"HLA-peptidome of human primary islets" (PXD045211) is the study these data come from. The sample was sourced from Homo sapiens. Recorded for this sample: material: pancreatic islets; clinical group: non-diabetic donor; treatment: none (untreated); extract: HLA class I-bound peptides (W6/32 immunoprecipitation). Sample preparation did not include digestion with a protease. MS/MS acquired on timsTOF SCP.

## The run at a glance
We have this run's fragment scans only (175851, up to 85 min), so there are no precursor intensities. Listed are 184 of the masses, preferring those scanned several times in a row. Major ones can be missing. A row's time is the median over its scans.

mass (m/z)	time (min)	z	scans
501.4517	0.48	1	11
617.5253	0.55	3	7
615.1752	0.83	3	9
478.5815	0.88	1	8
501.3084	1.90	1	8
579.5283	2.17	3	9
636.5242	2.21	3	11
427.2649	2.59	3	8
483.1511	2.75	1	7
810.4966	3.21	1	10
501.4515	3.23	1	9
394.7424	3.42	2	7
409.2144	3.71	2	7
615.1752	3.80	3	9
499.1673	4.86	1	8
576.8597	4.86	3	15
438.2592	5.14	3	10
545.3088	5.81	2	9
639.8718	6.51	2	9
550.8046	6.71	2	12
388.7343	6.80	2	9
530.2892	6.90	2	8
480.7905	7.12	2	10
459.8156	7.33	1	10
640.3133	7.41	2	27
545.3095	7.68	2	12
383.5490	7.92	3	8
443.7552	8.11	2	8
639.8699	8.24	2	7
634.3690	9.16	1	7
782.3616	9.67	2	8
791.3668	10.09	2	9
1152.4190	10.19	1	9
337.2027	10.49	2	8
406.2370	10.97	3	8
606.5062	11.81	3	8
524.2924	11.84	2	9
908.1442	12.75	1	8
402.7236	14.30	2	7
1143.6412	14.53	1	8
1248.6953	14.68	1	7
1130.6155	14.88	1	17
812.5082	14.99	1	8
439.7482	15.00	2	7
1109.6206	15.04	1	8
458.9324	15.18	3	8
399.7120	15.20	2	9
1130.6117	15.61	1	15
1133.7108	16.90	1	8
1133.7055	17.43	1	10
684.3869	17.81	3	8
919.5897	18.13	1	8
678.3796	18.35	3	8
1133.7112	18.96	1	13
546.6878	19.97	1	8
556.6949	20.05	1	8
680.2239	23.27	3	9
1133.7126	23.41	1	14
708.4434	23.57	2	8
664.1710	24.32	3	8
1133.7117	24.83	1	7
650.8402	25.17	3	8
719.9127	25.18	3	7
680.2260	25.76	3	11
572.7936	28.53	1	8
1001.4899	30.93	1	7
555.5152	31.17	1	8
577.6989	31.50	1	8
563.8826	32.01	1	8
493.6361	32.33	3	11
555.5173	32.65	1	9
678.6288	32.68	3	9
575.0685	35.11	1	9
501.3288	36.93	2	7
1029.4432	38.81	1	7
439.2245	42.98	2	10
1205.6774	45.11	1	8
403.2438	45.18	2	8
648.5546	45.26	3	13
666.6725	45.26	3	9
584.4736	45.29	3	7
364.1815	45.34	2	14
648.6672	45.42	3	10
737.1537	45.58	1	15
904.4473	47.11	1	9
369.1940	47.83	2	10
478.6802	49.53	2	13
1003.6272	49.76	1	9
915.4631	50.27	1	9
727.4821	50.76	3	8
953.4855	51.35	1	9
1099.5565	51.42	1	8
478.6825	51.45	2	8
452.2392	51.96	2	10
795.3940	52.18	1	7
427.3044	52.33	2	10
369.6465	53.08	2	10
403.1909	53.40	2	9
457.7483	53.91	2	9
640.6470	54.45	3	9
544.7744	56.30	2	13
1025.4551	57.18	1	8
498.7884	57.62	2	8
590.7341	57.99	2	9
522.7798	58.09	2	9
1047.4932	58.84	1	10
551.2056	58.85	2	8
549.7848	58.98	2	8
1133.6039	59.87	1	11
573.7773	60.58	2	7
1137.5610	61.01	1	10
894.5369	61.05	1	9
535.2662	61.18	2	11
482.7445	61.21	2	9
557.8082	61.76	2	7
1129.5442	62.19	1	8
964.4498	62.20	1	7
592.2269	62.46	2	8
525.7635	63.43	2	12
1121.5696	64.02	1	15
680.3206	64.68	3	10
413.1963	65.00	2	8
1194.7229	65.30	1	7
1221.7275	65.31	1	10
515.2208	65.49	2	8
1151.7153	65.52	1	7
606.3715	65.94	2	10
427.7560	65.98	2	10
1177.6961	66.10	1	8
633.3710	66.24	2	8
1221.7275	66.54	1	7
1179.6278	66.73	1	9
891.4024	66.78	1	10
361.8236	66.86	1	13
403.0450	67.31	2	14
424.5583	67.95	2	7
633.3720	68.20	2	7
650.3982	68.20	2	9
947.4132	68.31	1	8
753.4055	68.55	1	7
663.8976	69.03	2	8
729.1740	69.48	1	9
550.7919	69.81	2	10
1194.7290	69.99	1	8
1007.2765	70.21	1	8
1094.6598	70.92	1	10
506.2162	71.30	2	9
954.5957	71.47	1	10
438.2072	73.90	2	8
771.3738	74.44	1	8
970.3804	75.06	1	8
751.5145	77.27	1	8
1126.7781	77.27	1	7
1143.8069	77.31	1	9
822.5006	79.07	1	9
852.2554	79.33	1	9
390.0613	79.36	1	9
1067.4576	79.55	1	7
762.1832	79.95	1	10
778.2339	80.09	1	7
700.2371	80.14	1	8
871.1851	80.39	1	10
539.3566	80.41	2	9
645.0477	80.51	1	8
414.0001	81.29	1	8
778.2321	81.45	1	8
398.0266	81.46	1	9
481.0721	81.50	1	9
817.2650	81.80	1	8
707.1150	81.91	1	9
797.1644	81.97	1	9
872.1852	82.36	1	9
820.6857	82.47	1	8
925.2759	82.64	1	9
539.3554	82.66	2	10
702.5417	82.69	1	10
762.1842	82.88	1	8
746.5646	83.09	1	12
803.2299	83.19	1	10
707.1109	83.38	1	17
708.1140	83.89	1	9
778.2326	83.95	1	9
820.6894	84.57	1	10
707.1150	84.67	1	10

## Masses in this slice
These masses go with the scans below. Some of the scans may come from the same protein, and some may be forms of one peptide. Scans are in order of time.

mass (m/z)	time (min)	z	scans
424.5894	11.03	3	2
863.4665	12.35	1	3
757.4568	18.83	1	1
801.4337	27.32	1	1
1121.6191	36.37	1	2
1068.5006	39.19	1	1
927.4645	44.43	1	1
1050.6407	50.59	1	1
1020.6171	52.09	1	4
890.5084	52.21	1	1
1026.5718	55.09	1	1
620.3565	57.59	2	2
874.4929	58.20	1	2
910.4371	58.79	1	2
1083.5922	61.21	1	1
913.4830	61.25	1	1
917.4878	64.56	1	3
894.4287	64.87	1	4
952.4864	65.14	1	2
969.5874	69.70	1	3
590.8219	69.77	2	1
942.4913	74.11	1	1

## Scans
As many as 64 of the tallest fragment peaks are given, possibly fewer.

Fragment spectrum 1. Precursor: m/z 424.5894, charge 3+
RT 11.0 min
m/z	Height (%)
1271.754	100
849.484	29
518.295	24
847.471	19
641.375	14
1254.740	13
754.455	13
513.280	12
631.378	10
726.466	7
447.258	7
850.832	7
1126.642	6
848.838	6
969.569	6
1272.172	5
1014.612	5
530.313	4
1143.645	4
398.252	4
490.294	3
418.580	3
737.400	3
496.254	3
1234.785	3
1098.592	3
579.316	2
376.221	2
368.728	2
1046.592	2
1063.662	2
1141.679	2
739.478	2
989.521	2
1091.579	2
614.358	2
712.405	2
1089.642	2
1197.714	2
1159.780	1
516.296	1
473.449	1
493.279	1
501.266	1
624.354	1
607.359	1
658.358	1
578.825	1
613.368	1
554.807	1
Fragment annotation:
376.22 → y3+ +TQK
447.26 → y4+ +A
518.30 → y5+ +A
631.38 → y6+ +L
398.25 → b3+ +RLQ
513.28 → b4+ +D
641.38 → b5+ +K
754.46 → b6+ +L
501.27 → y5-NH3+
613.37 → y6-H2O+
614.36 → y6-NH3+
496.25 → b4-NH3+
624.35 → b5-NH3+
368.73 → b6-H2O++
490.29 → b9-H2O++
554.81 → b10-NH3++
726.47 → a6+
418.58 → precursor-H2O+++
1271.75 → precursor+
Ranking:
* RLQDKLAATQK [99%]
From: Mitoregulin (MTLN, Q8NCU8)

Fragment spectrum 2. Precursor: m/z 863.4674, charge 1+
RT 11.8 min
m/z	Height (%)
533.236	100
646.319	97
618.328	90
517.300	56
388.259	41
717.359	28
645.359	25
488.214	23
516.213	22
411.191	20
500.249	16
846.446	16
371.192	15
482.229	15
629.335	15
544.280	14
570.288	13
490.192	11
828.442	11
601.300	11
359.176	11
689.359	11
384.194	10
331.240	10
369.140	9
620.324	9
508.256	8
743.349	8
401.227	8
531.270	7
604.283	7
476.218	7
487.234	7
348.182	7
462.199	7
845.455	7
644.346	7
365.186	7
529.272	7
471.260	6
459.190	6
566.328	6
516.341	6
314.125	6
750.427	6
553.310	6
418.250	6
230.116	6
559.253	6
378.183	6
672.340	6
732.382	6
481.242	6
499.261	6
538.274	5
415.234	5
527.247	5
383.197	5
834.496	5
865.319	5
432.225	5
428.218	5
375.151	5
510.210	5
Fragment annotation:
331.24 → y3+ +IAK
388.26 → y4+ +G
517.30 → y5+ +E
645.36 → y6+ +Q
476.22 → b4+
533.24 → b5+ +G
646.32 → b6+ +I
717.36 → b7+ +A
459.19 → b4-NH3+
516.21 → b5-NH3+
618.33 → a6+
689.36 → a7+
845.46 → precursor-H2O+
846.45 → precursor-NH3+
371.19 → int. EGIA
428.22 → int. QEGI
462.20 → int. FQEG
Ranking:
* AFQEGIAK [95%]
From: Tyrosine-protein kinase BAZ1B (BAZ1B, Q9UIG0)

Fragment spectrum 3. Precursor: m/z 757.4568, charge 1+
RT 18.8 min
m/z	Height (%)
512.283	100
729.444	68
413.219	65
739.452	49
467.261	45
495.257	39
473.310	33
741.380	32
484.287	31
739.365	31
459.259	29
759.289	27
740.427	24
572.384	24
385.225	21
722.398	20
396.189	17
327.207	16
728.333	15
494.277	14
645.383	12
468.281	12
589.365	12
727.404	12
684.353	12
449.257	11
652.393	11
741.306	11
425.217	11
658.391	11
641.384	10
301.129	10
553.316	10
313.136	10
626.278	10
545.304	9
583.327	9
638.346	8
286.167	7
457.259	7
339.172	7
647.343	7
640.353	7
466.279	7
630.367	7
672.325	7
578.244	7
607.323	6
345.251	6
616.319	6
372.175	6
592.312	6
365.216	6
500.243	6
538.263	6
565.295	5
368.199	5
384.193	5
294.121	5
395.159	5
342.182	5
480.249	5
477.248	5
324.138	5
Fragment annotation:
345.25 → y3+ +VKV
473.31 → y5+ +GA
572.38 → y6+ +V
342.18 → b4+
413.22 → b5+ +A
512.28 → b6+ +V
640.35 → b7+ +K
396.19 → b5-NH3+
494.28 → b6-H2O+
495.26 → b6-NH3+
385.23 → a5+
484.29 → a6+
739.45 → precursor-H2O+
740.43 → precursor-NH3+
327.21 → int. VGAV
Ranking:
* GQVGAVKV [95%]
From: Histone deacetylase 9 (HDAC9, Q9UKV0)

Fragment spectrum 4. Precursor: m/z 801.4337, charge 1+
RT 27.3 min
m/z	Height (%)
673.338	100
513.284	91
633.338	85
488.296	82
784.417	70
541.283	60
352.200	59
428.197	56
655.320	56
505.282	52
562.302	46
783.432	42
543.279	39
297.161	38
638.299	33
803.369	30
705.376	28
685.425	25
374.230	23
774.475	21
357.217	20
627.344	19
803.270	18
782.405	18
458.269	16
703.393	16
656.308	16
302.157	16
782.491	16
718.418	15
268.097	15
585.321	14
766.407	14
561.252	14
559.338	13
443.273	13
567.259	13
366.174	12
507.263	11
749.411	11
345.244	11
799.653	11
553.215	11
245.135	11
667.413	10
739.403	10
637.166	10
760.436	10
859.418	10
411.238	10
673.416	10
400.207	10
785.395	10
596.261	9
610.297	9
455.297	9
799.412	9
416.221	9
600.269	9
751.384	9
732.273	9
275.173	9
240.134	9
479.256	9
Fragment annotation:
505.28 → y4+
562.30 → y5+ +G
633.34 → y6+ +A
240.13 → b3+ +PAA
297.16 → b4+ +G
428.20 → b5+ +M
541.28 → b6+ +L
655.32 → b7+ +N
638.30 → b7-NH3+
400.21 → a5+
513.28 → a6+
783.43 → precursor-H2O+
784.42 → precursor-NH3+
302.16 → int. GML
Ranking:
* PAAGMLNK [99%]
From: Kelch-like protein 18 (KLHL18, O94889)

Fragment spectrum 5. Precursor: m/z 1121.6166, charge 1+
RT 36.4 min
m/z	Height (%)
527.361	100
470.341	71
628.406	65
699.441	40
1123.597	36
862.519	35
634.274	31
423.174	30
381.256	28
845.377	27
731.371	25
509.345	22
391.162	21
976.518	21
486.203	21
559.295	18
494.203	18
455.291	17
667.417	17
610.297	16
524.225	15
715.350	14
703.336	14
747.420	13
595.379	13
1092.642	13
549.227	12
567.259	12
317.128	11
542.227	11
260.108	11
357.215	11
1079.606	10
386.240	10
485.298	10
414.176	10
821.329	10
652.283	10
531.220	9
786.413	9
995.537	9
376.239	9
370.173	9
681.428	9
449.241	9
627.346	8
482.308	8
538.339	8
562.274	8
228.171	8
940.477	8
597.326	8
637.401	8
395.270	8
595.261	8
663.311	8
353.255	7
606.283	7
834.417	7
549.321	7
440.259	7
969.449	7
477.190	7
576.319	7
Fragment annotation:
470.34 → y4+
527.36 → y5+ +G
628.41 → y6+ +T
699.44 → y7+ +A
862.52 → y8+ +Y
260.11 → b2+ +MQ
423.17 → b3+ +Y
494.20 → b4+ +A
595.26 → b5+ +T
652.28 → b6+ +G
681.43 → y7-H2O+
634.27 → b6-H2O+
845.38 → b8-NH3+
567.26 → a5+
381.26 → int. GPLL
Ranking:
* MQYATGPLLK [99%]
From: Thioredoxin reductase-like selenoprotein T (SELENOT, P62341)

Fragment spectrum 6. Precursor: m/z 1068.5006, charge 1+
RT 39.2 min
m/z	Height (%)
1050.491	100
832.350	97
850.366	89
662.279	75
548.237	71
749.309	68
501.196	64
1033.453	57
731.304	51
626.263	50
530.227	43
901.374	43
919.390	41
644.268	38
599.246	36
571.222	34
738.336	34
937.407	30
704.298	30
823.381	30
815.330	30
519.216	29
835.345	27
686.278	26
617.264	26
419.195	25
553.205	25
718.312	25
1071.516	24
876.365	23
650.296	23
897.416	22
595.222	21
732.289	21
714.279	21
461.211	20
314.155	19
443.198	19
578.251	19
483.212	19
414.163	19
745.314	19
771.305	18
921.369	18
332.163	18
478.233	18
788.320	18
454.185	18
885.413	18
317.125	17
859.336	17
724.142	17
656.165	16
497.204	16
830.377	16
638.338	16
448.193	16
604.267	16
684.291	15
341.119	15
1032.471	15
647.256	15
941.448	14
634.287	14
Fragment annotation:
650.30 → y6+
332.16 → b3+ +SPF
419.20 → b4+ +S
548.24 → b5+ +E
662.28 → b6+ +N
749.31 → b7+ +S
850.37 → b8+ +T
937.41 → b9+ +S
530.23 → b5-H2O+
644.27 → b6-H2O+
731.30 → b7-H2O+
732.29 → b7-NH3+
832.35 → b8-H2O+
919.39 → b9-H2O+
634.29 → a6+
1050.49 → precursor-H2O+
461.21 → int. PFSE
Ranking:
* SPFSENSTSL [99%]
From: Inositol 1,4,5-trisphosphate-gated calcium channel ITPR3 (ITPR3, Q14573)

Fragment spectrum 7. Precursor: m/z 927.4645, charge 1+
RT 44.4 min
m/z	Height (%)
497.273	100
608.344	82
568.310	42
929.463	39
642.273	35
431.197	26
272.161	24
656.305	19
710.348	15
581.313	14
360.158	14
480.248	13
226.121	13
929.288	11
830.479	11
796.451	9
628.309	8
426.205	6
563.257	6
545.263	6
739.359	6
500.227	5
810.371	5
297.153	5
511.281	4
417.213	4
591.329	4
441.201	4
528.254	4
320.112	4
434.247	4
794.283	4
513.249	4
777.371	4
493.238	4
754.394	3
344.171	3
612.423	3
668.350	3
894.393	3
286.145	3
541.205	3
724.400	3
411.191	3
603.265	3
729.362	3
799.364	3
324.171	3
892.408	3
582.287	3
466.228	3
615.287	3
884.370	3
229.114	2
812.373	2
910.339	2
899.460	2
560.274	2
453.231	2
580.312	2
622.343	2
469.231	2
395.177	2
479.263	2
Fragment annotation:
272.16 → y3+ +PGV
497.27 → y5+ +PQ
568.31 → y6+ +A
229.11 → b2+ +DL
360.16 → b3+ +M
431.20 → b4+ +A
528.25 → b5+ +P
656.31 → b6+ +Q
810.37 → b8+ +PG
480.25 → y5-NH3+
628.31 → a6+
297.15 → int. APQ
Ranking:
* DLMAPQPGV [99%]
From: Mitochondrial import receptor subunit TOM6 homolog (TOMM6, Q96B49)

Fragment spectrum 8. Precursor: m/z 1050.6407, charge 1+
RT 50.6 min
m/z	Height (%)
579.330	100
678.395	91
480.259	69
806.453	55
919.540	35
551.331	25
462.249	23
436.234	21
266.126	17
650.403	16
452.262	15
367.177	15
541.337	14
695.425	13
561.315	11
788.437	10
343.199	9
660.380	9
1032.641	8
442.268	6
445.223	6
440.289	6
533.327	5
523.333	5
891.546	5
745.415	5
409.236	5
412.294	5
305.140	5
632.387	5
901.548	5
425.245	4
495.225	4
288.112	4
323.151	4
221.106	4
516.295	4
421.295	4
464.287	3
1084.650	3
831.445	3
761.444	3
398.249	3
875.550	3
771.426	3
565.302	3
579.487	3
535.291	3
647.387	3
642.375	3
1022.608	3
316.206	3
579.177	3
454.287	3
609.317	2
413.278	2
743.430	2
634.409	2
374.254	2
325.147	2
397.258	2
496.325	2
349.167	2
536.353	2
Fragment annotation:
266.13 → b2+ +HQ
367.18 → b3+ +T
480.26 → b4+ +I
579.33 → b5+ +V
678.40 → b6+ +V
806.45 → b7+ +Q
919.54 → b8+ +L
462.25 → b4-H2O+
561.32 → b5-H2O+
660.38 → b6-H2O+
788.44 → b7-H2O+
452.26 → a4+
551.33 → a5+
650.40 → a6+
891.55 → a8+
343.20 → int. QTI
413.28 → int. TIVV
440.29 → int. IVVQ
442.27 → int. QTIV
Ranking:
* HQTIVVQLL [99%]
From: Inositol 1,4,5-trisphosphate-gated calcium channel ITPR3 (ITPR3, Q14573)

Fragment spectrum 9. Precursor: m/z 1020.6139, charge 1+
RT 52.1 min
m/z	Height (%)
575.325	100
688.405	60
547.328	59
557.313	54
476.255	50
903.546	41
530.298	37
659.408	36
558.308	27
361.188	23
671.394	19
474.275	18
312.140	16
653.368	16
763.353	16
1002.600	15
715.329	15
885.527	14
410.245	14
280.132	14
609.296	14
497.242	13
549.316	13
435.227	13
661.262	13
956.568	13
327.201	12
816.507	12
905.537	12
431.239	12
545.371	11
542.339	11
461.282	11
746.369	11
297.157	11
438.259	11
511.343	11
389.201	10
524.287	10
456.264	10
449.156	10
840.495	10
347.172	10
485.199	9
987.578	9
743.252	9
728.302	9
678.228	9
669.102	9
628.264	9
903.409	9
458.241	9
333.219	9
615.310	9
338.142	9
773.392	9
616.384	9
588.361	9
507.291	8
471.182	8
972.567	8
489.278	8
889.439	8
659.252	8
Fragment annotation:
333.22 → y3+ +KSV
545.37 → y5+ +VI
659.41 → y6+ +N
476.26 → b4+
575.33 → b5+ +V
688.41 → b6+ +I
816.51 → b7+ +K
903.55 → b8+ +S
458.24 → b4-H2O+
557.31 → b5-H2O+
558.31 → b5-NH3+
671.39 → b6-NH3+
885.53 → b8-H2O+
547.33 → a5+
1002.60 → precursor-H2O+
327.20 → int. NVI
361.19 → int. FNV
474.28 → int. LFNV
Ranking:
* TLFNVIKSV [99%]
From: Inositol 1,4,5-trisphosphate-gated calcium channel ITPR3 (ITPR3, Q14573)

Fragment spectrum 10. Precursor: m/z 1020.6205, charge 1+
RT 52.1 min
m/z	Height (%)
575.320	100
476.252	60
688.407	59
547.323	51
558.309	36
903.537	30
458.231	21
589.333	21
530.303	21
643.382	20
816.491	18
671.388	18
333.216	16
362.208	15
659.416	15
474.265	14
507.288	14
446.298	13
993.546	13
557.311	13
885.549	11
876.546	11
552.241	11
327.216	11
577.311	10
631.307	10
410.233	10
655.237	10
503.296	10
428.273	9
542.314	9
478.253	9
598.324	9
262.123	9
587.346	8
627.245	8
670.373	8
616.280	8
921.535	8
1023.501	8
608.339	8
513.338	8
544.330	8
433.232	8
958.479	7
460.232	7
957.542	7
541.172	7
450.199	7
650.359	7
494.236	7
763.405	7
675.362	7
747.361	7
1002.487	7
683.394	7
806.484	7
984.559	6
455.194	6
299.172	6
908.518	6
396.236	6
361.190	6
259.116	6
Same precursor as scan 9 and at about the same time. Recurring here: scan 9's b4+, b5+, b6+, b7+, b8+, y3+ and y6+.
Fragment annotation:
333.22 → y3+ +KSV
446.30 → y4+ +I
659.42 → y6+ +NV
806.48 → y7+ +F
362.21 → b3+ +TLF
476.25 → b4+ +N
575.32 → b5+ +V
688.41 → b6+ +I
816.49 → b7+ +K
903.54 → b8+ +S
557.31 → b5-H2O+
671.39 → b6-NH3+
547.32 → a5+
262.12 → int. FN
361.19 → int. FNV
Ranking:
* TLFNVIKSV [99%]
From: Inositol 1,4,5-trisphosphate-gated calcium channel ITPR3 (ITPR3, Q14573)

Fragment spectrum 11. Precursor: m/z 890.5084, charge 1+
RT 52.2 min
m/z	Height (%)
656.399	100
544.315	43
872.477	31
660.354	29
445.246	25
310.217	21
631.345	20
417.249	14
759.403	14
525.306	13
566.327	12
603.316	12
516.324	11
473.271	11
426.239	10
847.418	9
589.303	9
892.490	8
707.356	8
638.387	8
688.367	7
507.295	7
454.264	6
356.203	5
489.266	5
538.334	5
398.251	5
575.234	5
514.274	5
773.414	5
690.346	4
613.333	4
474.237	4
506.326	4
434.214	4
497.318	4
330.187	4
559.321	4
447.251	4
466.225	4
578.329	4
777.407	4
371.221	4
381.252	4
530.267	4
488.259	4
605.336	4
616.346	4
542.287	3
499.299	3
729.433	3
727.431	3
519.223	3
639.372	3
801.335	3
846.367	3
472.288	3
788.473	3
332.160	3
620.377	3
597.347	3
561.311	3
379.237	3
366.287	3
Fragment annotation:
656.40 → y7+
727.43 → y8+ +A
332.16 → b3+ +YAP
445.25 → b4+ +L
544.32 → b5+ +V
631.35 → b6+ +S
688.37 → b7+ +G
759.40 → b8+ +A
638.39 → y7-H2O+
613.33 → b6-H2O+
417.25 → a4+
516.32 → a5+
310.22 → int. PLV
381.25 → int. APLV
454.26 → int. PLVSG
525.31 → int. PLVSGA
Ranking:
* YAPLVSGAL [99%]
From: Inositol 1,4,5-trisphosphate-gated calcium channel ITPR3 (ITPR3, Q14573)

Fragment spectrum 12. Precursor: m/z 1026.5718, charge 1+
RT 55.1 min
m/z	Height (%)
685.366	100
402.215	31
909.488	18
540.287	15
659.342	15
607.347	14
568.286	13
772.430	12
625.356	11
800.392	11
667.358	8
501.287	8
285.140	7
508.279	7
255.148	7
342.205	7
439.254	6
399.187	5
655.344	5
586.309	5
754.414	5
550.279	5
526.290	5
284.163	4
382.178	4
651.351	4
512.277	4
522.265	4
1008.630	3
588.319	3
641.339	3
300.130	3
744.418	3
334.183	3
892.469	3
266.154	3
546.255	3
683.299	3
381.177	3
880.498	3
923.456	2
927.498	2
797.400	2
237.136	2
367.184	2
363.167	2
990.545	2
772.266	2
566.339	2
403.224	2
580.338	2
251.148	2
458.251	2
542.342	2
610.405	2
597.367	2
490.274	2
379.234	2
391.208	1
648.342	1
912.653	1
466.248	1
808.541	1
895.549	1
Fragment annotation:
255.15 → y2+ +HV
402.22 → y3+ +F
501.29 → y4+ +V
588.32 → y5+ +S
685.37 → y6+ +P
800.39 → y7+ +D
342.21 → b3+ +LLD
439.25 → b4+ +P
526.29 → b5+ +S
625.36 → b6+ +V
772.43 → b7+ +F
909.49 → b8+ +H
237.14 → y2-H2O+
667.36 → y6-H2O+
508.28 → b5-H2O+
607.35 → b6-H2O+
754.41 → b7-H2O+
597.37 → a6+
266.15 → int. PSV-H2O
284.16 → int. PSV
285.14 → int. FH
334.18 → int. SVF
399.19 → int. DPSV
568.29 → int. PSVFH
403.22 → y3+ iso1
Ranking:
* LLDPSVFHV [99%]
From: Nucleolar complex protein 4 homolog (NOC4L, Q9BVI4)

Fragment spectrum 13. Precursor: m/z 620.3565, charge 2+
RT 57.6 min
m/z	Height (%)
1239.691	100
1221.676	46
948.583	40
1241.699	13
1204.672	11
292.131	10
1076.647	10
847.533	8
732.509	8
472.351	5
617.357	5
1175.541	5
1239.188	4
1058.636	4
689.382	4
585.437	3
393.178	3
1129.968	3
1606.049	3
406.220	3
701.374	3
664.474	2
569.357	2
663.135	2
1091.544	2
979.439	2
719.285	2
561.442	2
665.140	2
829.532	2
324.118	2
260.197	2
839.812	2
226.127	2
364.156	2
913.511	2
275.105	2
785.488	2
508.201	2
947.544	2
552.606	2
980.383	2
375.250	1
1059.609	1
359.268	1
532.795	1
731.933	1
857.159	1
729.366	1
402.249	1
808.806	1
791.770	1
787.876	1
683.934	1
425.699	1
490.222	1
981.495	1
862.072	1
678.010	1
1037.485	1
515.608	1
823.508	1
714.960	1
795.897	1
Fragment annotation:
260.20 → y2+ +LK
359.27 → y3+ +V
472.35 → y4+ +L
585.44 → y5+ +I
732.51 → y6+ +F
847.53 → y7+ +D
948.58 → y8+ +T
1076.65 → y9+ +Q
292.13 → b2+ +YQ
393.18 → b3+ +T
508.20 → b4+ +D
829.53 → y7-H2O+
1058.64 → y9-H2O+
1059.61 → y9-NH3+
275.11 → b2-NH3+
1239.69 → precursor+
364.16 → int. TDF
Ranking:
* YQTDFILVLK [99%]
From: Putative protein CASTOR3P (CASTOR3P, Q8NAP1)

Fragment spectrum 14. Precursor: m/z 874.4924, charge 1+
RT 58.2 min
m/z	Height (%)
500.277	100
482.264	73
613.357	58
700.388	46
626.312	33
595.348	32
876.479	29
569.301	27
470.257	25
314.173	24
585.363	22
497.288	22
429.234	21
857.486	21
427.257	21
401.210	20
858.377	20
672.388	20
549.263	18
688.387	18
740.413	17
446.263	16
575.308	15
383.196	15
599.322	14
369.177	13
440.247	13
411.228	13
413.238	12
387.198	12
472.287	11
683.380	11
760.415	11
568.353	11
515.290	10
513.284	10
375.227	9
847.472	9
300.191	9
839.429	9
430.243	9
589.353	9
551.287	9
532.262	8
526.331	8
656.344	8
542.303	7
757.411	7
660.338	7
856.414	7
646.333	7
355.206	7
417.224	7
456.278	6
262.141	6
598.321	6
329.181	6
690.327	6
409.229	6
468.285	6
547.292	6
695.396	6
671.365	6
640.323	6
Fragment annotation:
262.14 → y3+ +SGV
375.23 → y4+ +L
446.26 → y5+ +A
575.31 → y6+ +E
688.39 → y7+ +L
300.19 → b3+ +SVL
429.23 → b4+ +E
500.28 → b5+ +A
613.36 → b6+ +L
700.39 → b7+ +S
757.41 → b8+ +G
411.23 → b4-H2O+
482.26 → b5-H2O+
595.35 → b6-H2O+
585.36 → a6+
672.39 → a7+
314.17 → int. LEA
329.18 → int. ALSG
401.21 → int. EALS
413.24 → int. VLEA
427.26 → int. LEAL
430.24 → b4+ iso1
Ranking:
* SVLEALSGV [90%]
* SVIEALKD [10%]
More than one peptide fits the precursor and some of the fragments.
From: Interferon-induced GTP-binding protein Mx1 (MX1, P20591) (or a close relative)

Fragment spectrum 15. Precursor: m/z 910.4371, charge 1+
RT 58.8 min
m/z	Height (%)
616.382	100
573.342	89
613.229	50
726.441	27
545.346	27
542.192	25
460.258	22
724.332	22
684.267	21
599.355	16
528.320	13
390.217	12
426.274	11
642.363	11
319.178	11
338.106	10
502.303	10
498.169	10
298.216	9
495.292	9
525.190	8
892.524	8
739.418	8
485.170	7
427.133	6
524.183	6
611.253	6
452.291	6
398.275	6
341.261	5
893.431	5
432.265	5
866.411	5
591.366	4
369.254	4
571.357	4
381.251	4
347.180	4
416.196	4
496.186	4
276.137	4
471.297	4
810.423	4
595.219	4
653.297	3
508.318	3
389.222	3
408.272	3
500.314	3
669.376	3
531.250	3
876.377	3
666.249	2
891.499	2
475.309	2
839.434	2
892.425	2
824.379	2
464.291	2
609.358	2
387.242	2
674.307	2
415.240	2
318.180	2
Fragment annotation:
338.11 → y3+ +DGM[Oxidation]
485.17 → y4+ +F
542.19 → y5+ +G
613.23 → y6+ +A
684.27 → y7+ +A
298.22 → b3+ +ILA
369.25 → b4+ +A
426.27 → b5+ +G
573.34 → b6+ +F
524.18 → y5-H2O+
595.22 → y6-H2O+
666.25 → y7-H2O+
408.27 → b5-H2O+
341.26 → a4+
398.28 → a5+
545.35 → a6+
892.43 → precursor-H2O+
893.43 → precursor-NH3+
276.14 → int. AGF
Ranking:
* ILAAGFDGM[Oxidation] [99%]
From: Glycoprotein endo-alpha-1,2-mannosidase-like protein (MANEAL, Q5VSG8)

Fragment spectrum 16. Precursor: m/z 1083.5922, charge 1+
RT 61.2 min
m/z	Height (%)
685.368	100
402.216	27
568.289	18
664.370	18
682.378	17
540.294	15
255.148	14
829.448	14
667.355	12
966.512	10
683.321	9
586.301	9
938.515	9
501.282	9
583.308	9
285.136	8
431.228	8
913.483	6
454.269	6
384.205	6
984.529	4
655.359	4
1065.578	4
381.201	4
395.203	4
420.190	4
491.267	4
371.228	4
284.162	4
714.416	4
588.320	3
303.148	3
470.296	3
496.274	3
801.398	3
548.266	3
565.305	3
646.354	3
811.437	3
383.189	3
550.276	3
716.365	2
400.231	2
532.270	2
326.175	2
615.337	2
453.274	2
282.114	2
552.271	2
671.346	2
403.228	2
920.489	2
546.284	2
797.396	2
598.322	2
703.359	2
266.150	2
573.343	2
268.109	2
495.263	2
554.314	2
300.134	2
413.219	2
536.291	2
Against scan 12, the neutral mass is about 57.02 Da heavier. Recurring here: that scan's y2+, y3+, y4+, y5+ and y6+. Moved by the same mass: that scan's b4+ to 496.27 (b5+ here), b5+ to 583.31 (b6+ here), b6+ to 682.38 (b7+ here), b7+ to 829.45 (b8+ here), b8+ to 966.51 (b9+ here).
Fragment annotation:
255.15 → y2+ +HV
402.22 → y3+ +F
501.28 → y4+ +V
588.32 → y5+ +S
685.37 → y6+ +P
913.48 → y8+ +LD
496.27 → b5+
583.31 → b6+ +S
682.38 → b7+ +V
829.45 → b8+ +F
966.51 → b9+ +H
384.21 → y3-H2O+
667.36 → y6-H2O+
565.31 → b6-H2O+
664.37 → b7-H2O+
811.44 → b8-H2O+
938.52 → a9+
1065.58 → precursor-H2O+
266.15 → int. PSV-H2O
284.16 → int. PSV
285.14 → int. FH
326.18 → int. LDP
431.23 → int. PSVF
568.29 → int. PSVFH
Ranking:
* GLLDPSVFHV [99%]
From: Nucleolar complex protein 4 homolog (NOC4L, Q9BVI4)

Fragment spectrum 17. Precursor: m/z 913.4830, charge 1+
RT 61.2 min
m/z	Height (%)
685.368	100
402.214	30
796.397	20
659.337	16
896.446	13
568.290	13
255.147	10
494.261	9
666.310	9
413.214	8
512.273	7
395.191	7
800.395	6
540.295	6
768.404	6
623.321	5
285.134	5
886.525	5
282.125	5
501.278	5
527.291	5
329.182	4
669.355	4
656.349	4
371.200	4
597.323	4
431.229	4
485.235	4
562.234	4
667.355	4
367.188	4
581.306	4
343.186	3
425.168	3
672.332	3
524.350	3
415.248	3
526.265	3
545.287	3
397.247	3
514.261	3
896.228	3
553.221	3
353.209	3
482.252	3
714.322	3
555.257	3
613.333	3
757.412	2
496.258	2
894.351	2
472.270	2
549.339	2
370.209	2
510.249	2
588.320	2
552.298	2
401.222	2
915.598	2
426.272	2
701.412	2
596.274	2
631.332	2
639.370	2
Compared with scan 12, this peptide measures about 113.09 Da lighter. Shared peaks include scan 12's y2+, y3+, y4+, y5+, y6+ and y7+. Shifted by that mass: that scan's b6+ to 512.27 (b5+ here), b7+ to 659.34 (b6+ here), b8+ to 796.40 (b7+ here).
Fragment annotation:
255.15 → y2+ +HV
402.21 → y3+ +F
501.28 → y4+ +V
588.32 → y5+ +S
685.37 → y6+ +P
800.40 → y7+ +D
413.21 → b4+
512.27 → b5+ +V
659.34 → b6+ +F
796.40 → b7+ +H
667.36 → y6-H2O+
395.19 → b4-H2O+
494.26 → b5-H2O+
768.40 → a7+
896.45 → precursor-NH3+
285.13 → int. FH
431.23 → int. PSVF
568.29 → int. PSVFH
Ranking:
* LDPSVFHV [99%]
From: Nucleolar complex protein 4 homolog (NOC4L, Q9BVI4)

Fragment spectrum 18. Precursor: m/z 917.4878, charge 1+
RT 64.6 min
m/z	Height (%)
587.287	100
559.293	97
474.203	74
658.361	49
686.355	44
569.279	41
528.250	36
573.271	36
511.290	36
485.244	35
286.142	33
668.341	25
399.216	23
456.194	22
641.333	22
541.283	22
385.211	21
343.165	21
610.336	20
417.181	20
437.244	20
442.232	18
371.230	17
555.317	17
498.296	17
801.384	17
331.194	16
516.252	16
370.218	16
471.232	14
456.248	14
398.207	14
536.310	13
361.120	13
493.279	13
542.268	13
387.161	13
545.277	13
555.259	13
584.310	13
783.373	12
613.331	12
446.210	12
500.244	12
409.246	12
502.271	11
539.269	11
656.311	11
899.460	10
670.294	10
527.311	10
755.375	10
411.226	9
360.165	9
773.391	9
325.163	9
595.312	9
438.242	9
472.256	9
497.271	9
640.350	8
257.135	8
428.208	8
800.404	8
Fragment annotation:
417.18 → b4+
474.20 → b5+ +G
587.29 → b6+ +L
686.36 → b7+ +V
800.40 → b8+ +N
456.19 → b5-H2O+
569.28 → b6-H2O+
668.34 → b7-H2O+
783.37 → b8-NH3+
446.21 → a5+
559.29 → a6+
658.36 → a7+
899.46 → precursor-H2O+
286.14 → int. LDG
360.17 → int. MLD
385.21 → int. DGLV
Ranking:
* GMLDGLVNV [99%]
From: DnaJ homolog subfamily C member 10 (DNAJC10, Q8IXB1)

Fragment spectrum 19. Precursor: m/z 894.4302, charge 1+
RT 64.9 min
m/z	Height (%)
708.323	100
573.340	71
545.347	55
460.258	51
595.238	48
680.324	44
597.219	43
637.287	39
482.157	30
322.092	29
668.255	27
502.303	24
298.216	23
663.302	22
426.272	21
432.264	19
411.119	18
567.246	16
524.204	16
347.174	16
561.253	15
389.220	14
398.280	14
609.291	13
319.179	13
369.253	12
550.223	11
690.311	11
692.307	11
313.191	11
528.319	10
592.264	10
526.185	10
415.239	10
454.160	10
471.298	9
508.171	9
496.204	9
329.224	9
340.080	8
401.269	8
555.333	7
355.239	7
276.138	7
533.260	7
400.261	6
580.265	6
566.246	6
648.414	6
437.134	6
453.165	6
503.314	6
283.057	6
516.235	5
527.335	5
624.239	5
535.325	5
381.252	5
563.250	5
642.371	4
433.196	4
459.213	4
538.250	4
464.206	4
Relative to scan 15, the neutral mass is about 16.01 Da lighter. Shared peaks include that scan's b3+, b4+, b5+ and b6+. Shifted by that mass: that scan's y5+ to 526.19, y6+ to 597.22, y7+ to 668.26.
Fragment annotation:
526.19 → y5+
597.22 → y6+ +A
668.26 → y7+ +A
298.22 → b3+ +ILA
369.25 → b4+ +A
426.27 → b5+ +G
573.34 → b6+ +F
508.17 → y5-H2O+
555.33 → b6-H2O+
398.28 → a5+
545.35 → a6+
276.14 → int. AGF
313.19 → int. LAAG
347.17 → int. AAGF
Ranking:
* ILAAGFDGM [90%]
From: Glycoprotein endo-alpha-1,2-mannosidase-like protein (MANEAL, Q5VSG8)

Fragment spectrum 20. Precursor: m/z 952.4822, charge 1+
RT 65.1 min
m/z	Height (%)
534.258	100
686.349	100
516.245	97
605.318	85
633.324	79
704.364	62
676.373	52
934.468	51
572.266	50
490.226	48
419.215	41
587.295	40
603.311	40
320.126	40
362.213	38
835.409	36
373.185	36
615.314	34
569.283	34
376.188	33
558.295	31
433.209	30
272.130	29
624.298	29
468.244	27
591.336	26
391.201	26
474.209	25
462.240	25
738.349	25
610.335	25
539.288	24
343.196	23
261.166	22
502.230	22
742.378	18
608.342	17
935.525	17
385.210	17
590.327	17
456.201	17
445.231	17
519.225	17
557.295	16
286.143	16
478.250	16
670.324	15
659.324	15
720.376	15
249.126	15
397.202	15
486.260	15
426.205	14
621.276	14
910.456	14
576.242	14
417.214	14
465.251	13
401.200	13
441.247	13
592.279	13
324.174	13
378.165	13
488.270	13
Fragment annotation:
249.13 → y2+ +MV
738.35 → y7+
362.21 → b3+ +TLF
534.26 → b5+ +GD
633.32 → b6+ +V
704.36 → b7+ +A
835.41 → b8+ +M
516.25 → b5-H2O+
615.31 → b6-H2O+
686.35 → b7-H2O+
676.37 → a7+
934.47 → precursor-H2O+
286.14 → int. DVA
320.13 → int. FGD
433.21 → int. LFGD
Ranking:
* TLFGDVAMV [80%]
* TLFDGVAMV [15%]
The peaks leave doubt about the order of one residue pair.
From: Tyrosine-protein kinase BAZ1B (BAZ1B, Q9UIG0), if the peptide is right

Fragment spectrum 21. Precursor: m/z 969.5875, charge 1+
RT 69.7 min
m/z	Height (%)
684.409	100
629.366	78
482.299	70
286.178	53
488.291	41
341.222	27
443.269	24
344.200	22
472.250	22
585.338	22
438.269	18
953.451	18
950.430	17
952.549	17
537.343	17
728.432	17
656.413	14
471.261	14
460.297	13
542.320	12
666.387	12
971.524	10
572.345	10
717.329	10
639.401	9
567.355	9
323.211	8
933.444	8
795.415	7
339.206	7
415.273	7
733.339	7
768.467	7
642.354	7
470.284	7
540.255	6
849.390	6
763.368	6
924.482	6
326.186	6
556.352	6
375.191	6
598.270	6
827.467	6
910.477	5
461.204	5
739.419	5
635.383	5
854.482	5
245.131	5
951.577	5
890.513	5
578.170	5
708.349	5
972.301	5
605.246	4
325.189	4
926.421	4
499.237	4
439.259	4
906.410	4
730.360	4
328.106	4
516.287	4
Fragment annotation:
286.18 → y3+ +PGI
482.30 → y5+ +PV
629.37 → y6+ +F
728.43 → y7+ +V
341.22 → b3+ +QIV
488.29 → b4+ +F
585.34 → b5+ +P
684.41 → b6+ +V
470.28 → b4-H2O+
471.26 → b4-NH3+
666.39 → b6-H2O+
460.30 → a4+
656.41 → a6+
951.58 → precursor-H2O+
952.55 → precursor-NH3+
245.13 → int. FP
344.20 → int. VFP
443.27 → int. VFPV
Ranking:
* QIVFPVPGI [99%]
From: Inositol 1,4,5-trisphosphate-gated calcium channel ITPR3 (ITPR3, Q14573)

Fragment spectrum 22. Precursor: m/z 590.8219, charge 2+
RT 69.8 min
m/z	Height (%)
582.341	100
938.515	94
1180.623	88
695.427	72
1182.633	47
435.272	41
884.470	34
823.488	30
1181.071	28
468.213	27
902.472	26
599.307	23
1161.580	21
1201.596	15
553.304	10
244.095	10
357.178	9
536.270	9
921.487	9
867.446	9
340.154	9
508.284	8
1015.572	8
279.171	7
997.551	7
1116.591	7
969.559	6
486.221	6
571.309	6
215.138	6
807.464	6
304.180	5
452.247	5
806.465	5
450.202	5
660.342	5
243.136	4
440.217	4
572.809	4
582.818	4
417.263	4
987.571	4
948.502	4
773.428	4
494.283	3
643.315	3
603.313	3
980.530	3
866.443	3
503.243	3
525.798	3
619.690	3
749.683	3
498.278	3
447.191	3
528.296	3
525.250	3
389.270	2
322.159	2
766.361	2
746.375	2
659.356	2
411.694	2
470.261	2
Fragment annotation:
279.17 → y2+ +IF
435.27 → y3+ +R
582.34 → y4+ +F
695.43 → y5+ +L
823.49 → y6+ +Q
938.52 → y7+ +D
243.14 → b2+ +EI
486.22 → b4+ +DQ
599.31 → b5+ +L
746.38 → b6+ +F
902.47 → b7+ +R
1015.57 → b8+ +I
508.28 → b8++
417.26 → y3-H2O+
806.47 → y6-NH3+
921.49 → y7-NH3+
340.15 → b3-H2O+
468.21 → b4-H2O+
884.47 → b7-H2O+
997.55 → b8-H2O+
215.14 → a2+
571.31 → a5+
987.57 → a8+
244.10 → int. DQ
304.18 → int. FR
357.18 → int. IDQ
470.26 → int. IDQL
Ranking:
* EIDQLFRIF [99%]
From: Cyclin-dependent kinase 2 (CDK2, P24941) (or a close relative)

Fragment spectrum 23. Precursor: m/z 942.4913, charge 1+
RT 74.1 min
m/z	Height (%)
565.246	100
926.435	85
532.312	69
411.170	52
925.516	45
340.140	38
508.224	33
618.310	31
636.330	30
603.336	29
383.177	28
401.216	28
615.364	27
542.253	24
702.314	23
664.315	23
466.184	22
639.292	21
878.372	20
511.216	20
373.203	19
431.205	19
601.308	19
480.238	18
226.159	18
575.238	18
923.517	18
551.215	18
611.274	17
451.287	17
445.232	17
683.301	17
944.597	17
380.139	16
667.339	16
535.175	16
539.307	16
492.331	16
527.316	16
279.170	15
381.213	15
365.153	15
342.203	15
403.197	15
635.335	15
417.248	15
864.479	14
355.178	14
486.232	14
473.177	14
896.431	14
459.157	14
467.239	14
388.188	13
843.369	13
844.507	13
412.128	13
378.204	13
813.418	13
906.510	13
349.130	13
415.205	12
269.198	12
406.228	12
Fragment annotation:
279.17 → y2+ +FL
532.31 → y5+ +PGV
411.17 → b4+
508.22 → b5+ +P
565.25 → b6+ +G
664.32 → b7+ +V
417.25 → y4-H2O+
383.18 → a4+
401.22 → int. PGVF
Ranking:
* [Gln->pyro-Glu]-QPMAPGVFL [99%]
From: Lysine-specific demethylase PHF2 (PHF2, O75151)

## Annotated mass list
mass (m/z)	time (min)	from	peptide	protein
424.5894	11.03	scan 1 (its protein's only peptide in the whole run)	RLQDKLAATQK	MTLN (rests on one peptide)
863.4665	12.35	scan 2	AFQEGIAK	BAZ1B
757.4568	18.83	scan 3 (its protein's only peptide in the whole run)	GQVGAVKV	HDAC9 (rests on one peptide)
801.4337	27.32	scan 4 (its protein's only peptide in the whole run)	PAAGMLNK	KLHL18 (rests on one peptide)
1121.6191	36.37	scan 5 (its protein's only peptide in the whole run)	MQYATGPLLK	SELENOT (rests on one peptide)
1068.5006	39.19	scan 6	SPFSENSTSL	ITPR3
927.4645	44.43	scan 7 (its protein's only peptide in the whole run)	DLMAPQPGV	TOMM6 (rests on one peptide)
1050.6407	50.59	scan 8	HQTIVVQLL	ITPR3
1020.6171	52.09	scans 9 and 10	TLFNVIKSV	ITPR3
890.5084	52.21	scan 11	YAPLVSGAL	ITPR3
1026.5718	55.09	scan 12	LLDPSVFHV	NOC4L
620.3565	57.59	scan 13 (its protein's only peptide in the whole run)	YQTDFILVLK	CASTOR3P (rests on one peptide)
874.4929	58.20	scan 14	SVLEALSGV	MX1 (or a close relative)
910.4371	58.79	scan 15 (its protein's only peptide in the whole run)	ILAAGFDGM[Oxidation]	MANEAL (rests on one peptide)
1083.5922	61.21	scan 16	GLLDPSVFHV	NOC4L
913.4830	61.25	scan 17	LDPSVFHV	NOC4L
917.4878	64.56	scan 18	GMLDGLVNV	DNAJC10
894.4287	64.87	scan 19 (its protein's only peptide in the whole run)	ILAAGFDGM	MANEAL (rests on one peptide)
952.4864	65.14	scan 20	TLFGDVAMV (uncertain)	BAZ1B, if the peptide is right
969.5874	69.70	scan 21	QIVFPVPGI	ITPR3
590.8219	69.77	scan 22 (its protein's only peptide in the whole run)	EIDQLFRIF	CDK2 (or a close relative) (rests on one peptide)
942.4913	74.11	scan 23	[Gln->pyro-Glu]-QPMAPGVFL	PHF2

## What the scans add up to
- Scans 6, 8, 9, 10, 11 and 21: 5 peptides of Inositol 1,4,5-trisphosphate-gated calcium channel ITPR3 (ITPR3, Q14573). These scans cover residues 1067-1075, 1482-1491, 1494-1502, 2135-2143 and 2354-2362 of its 2671 residues.
- Scans 12, 16 and 17: 3 peptides of Nucleolar complex protein 4 homolog (NOC4L, Q9BVI4). These scans cover residues 332-341 of its 516 residues.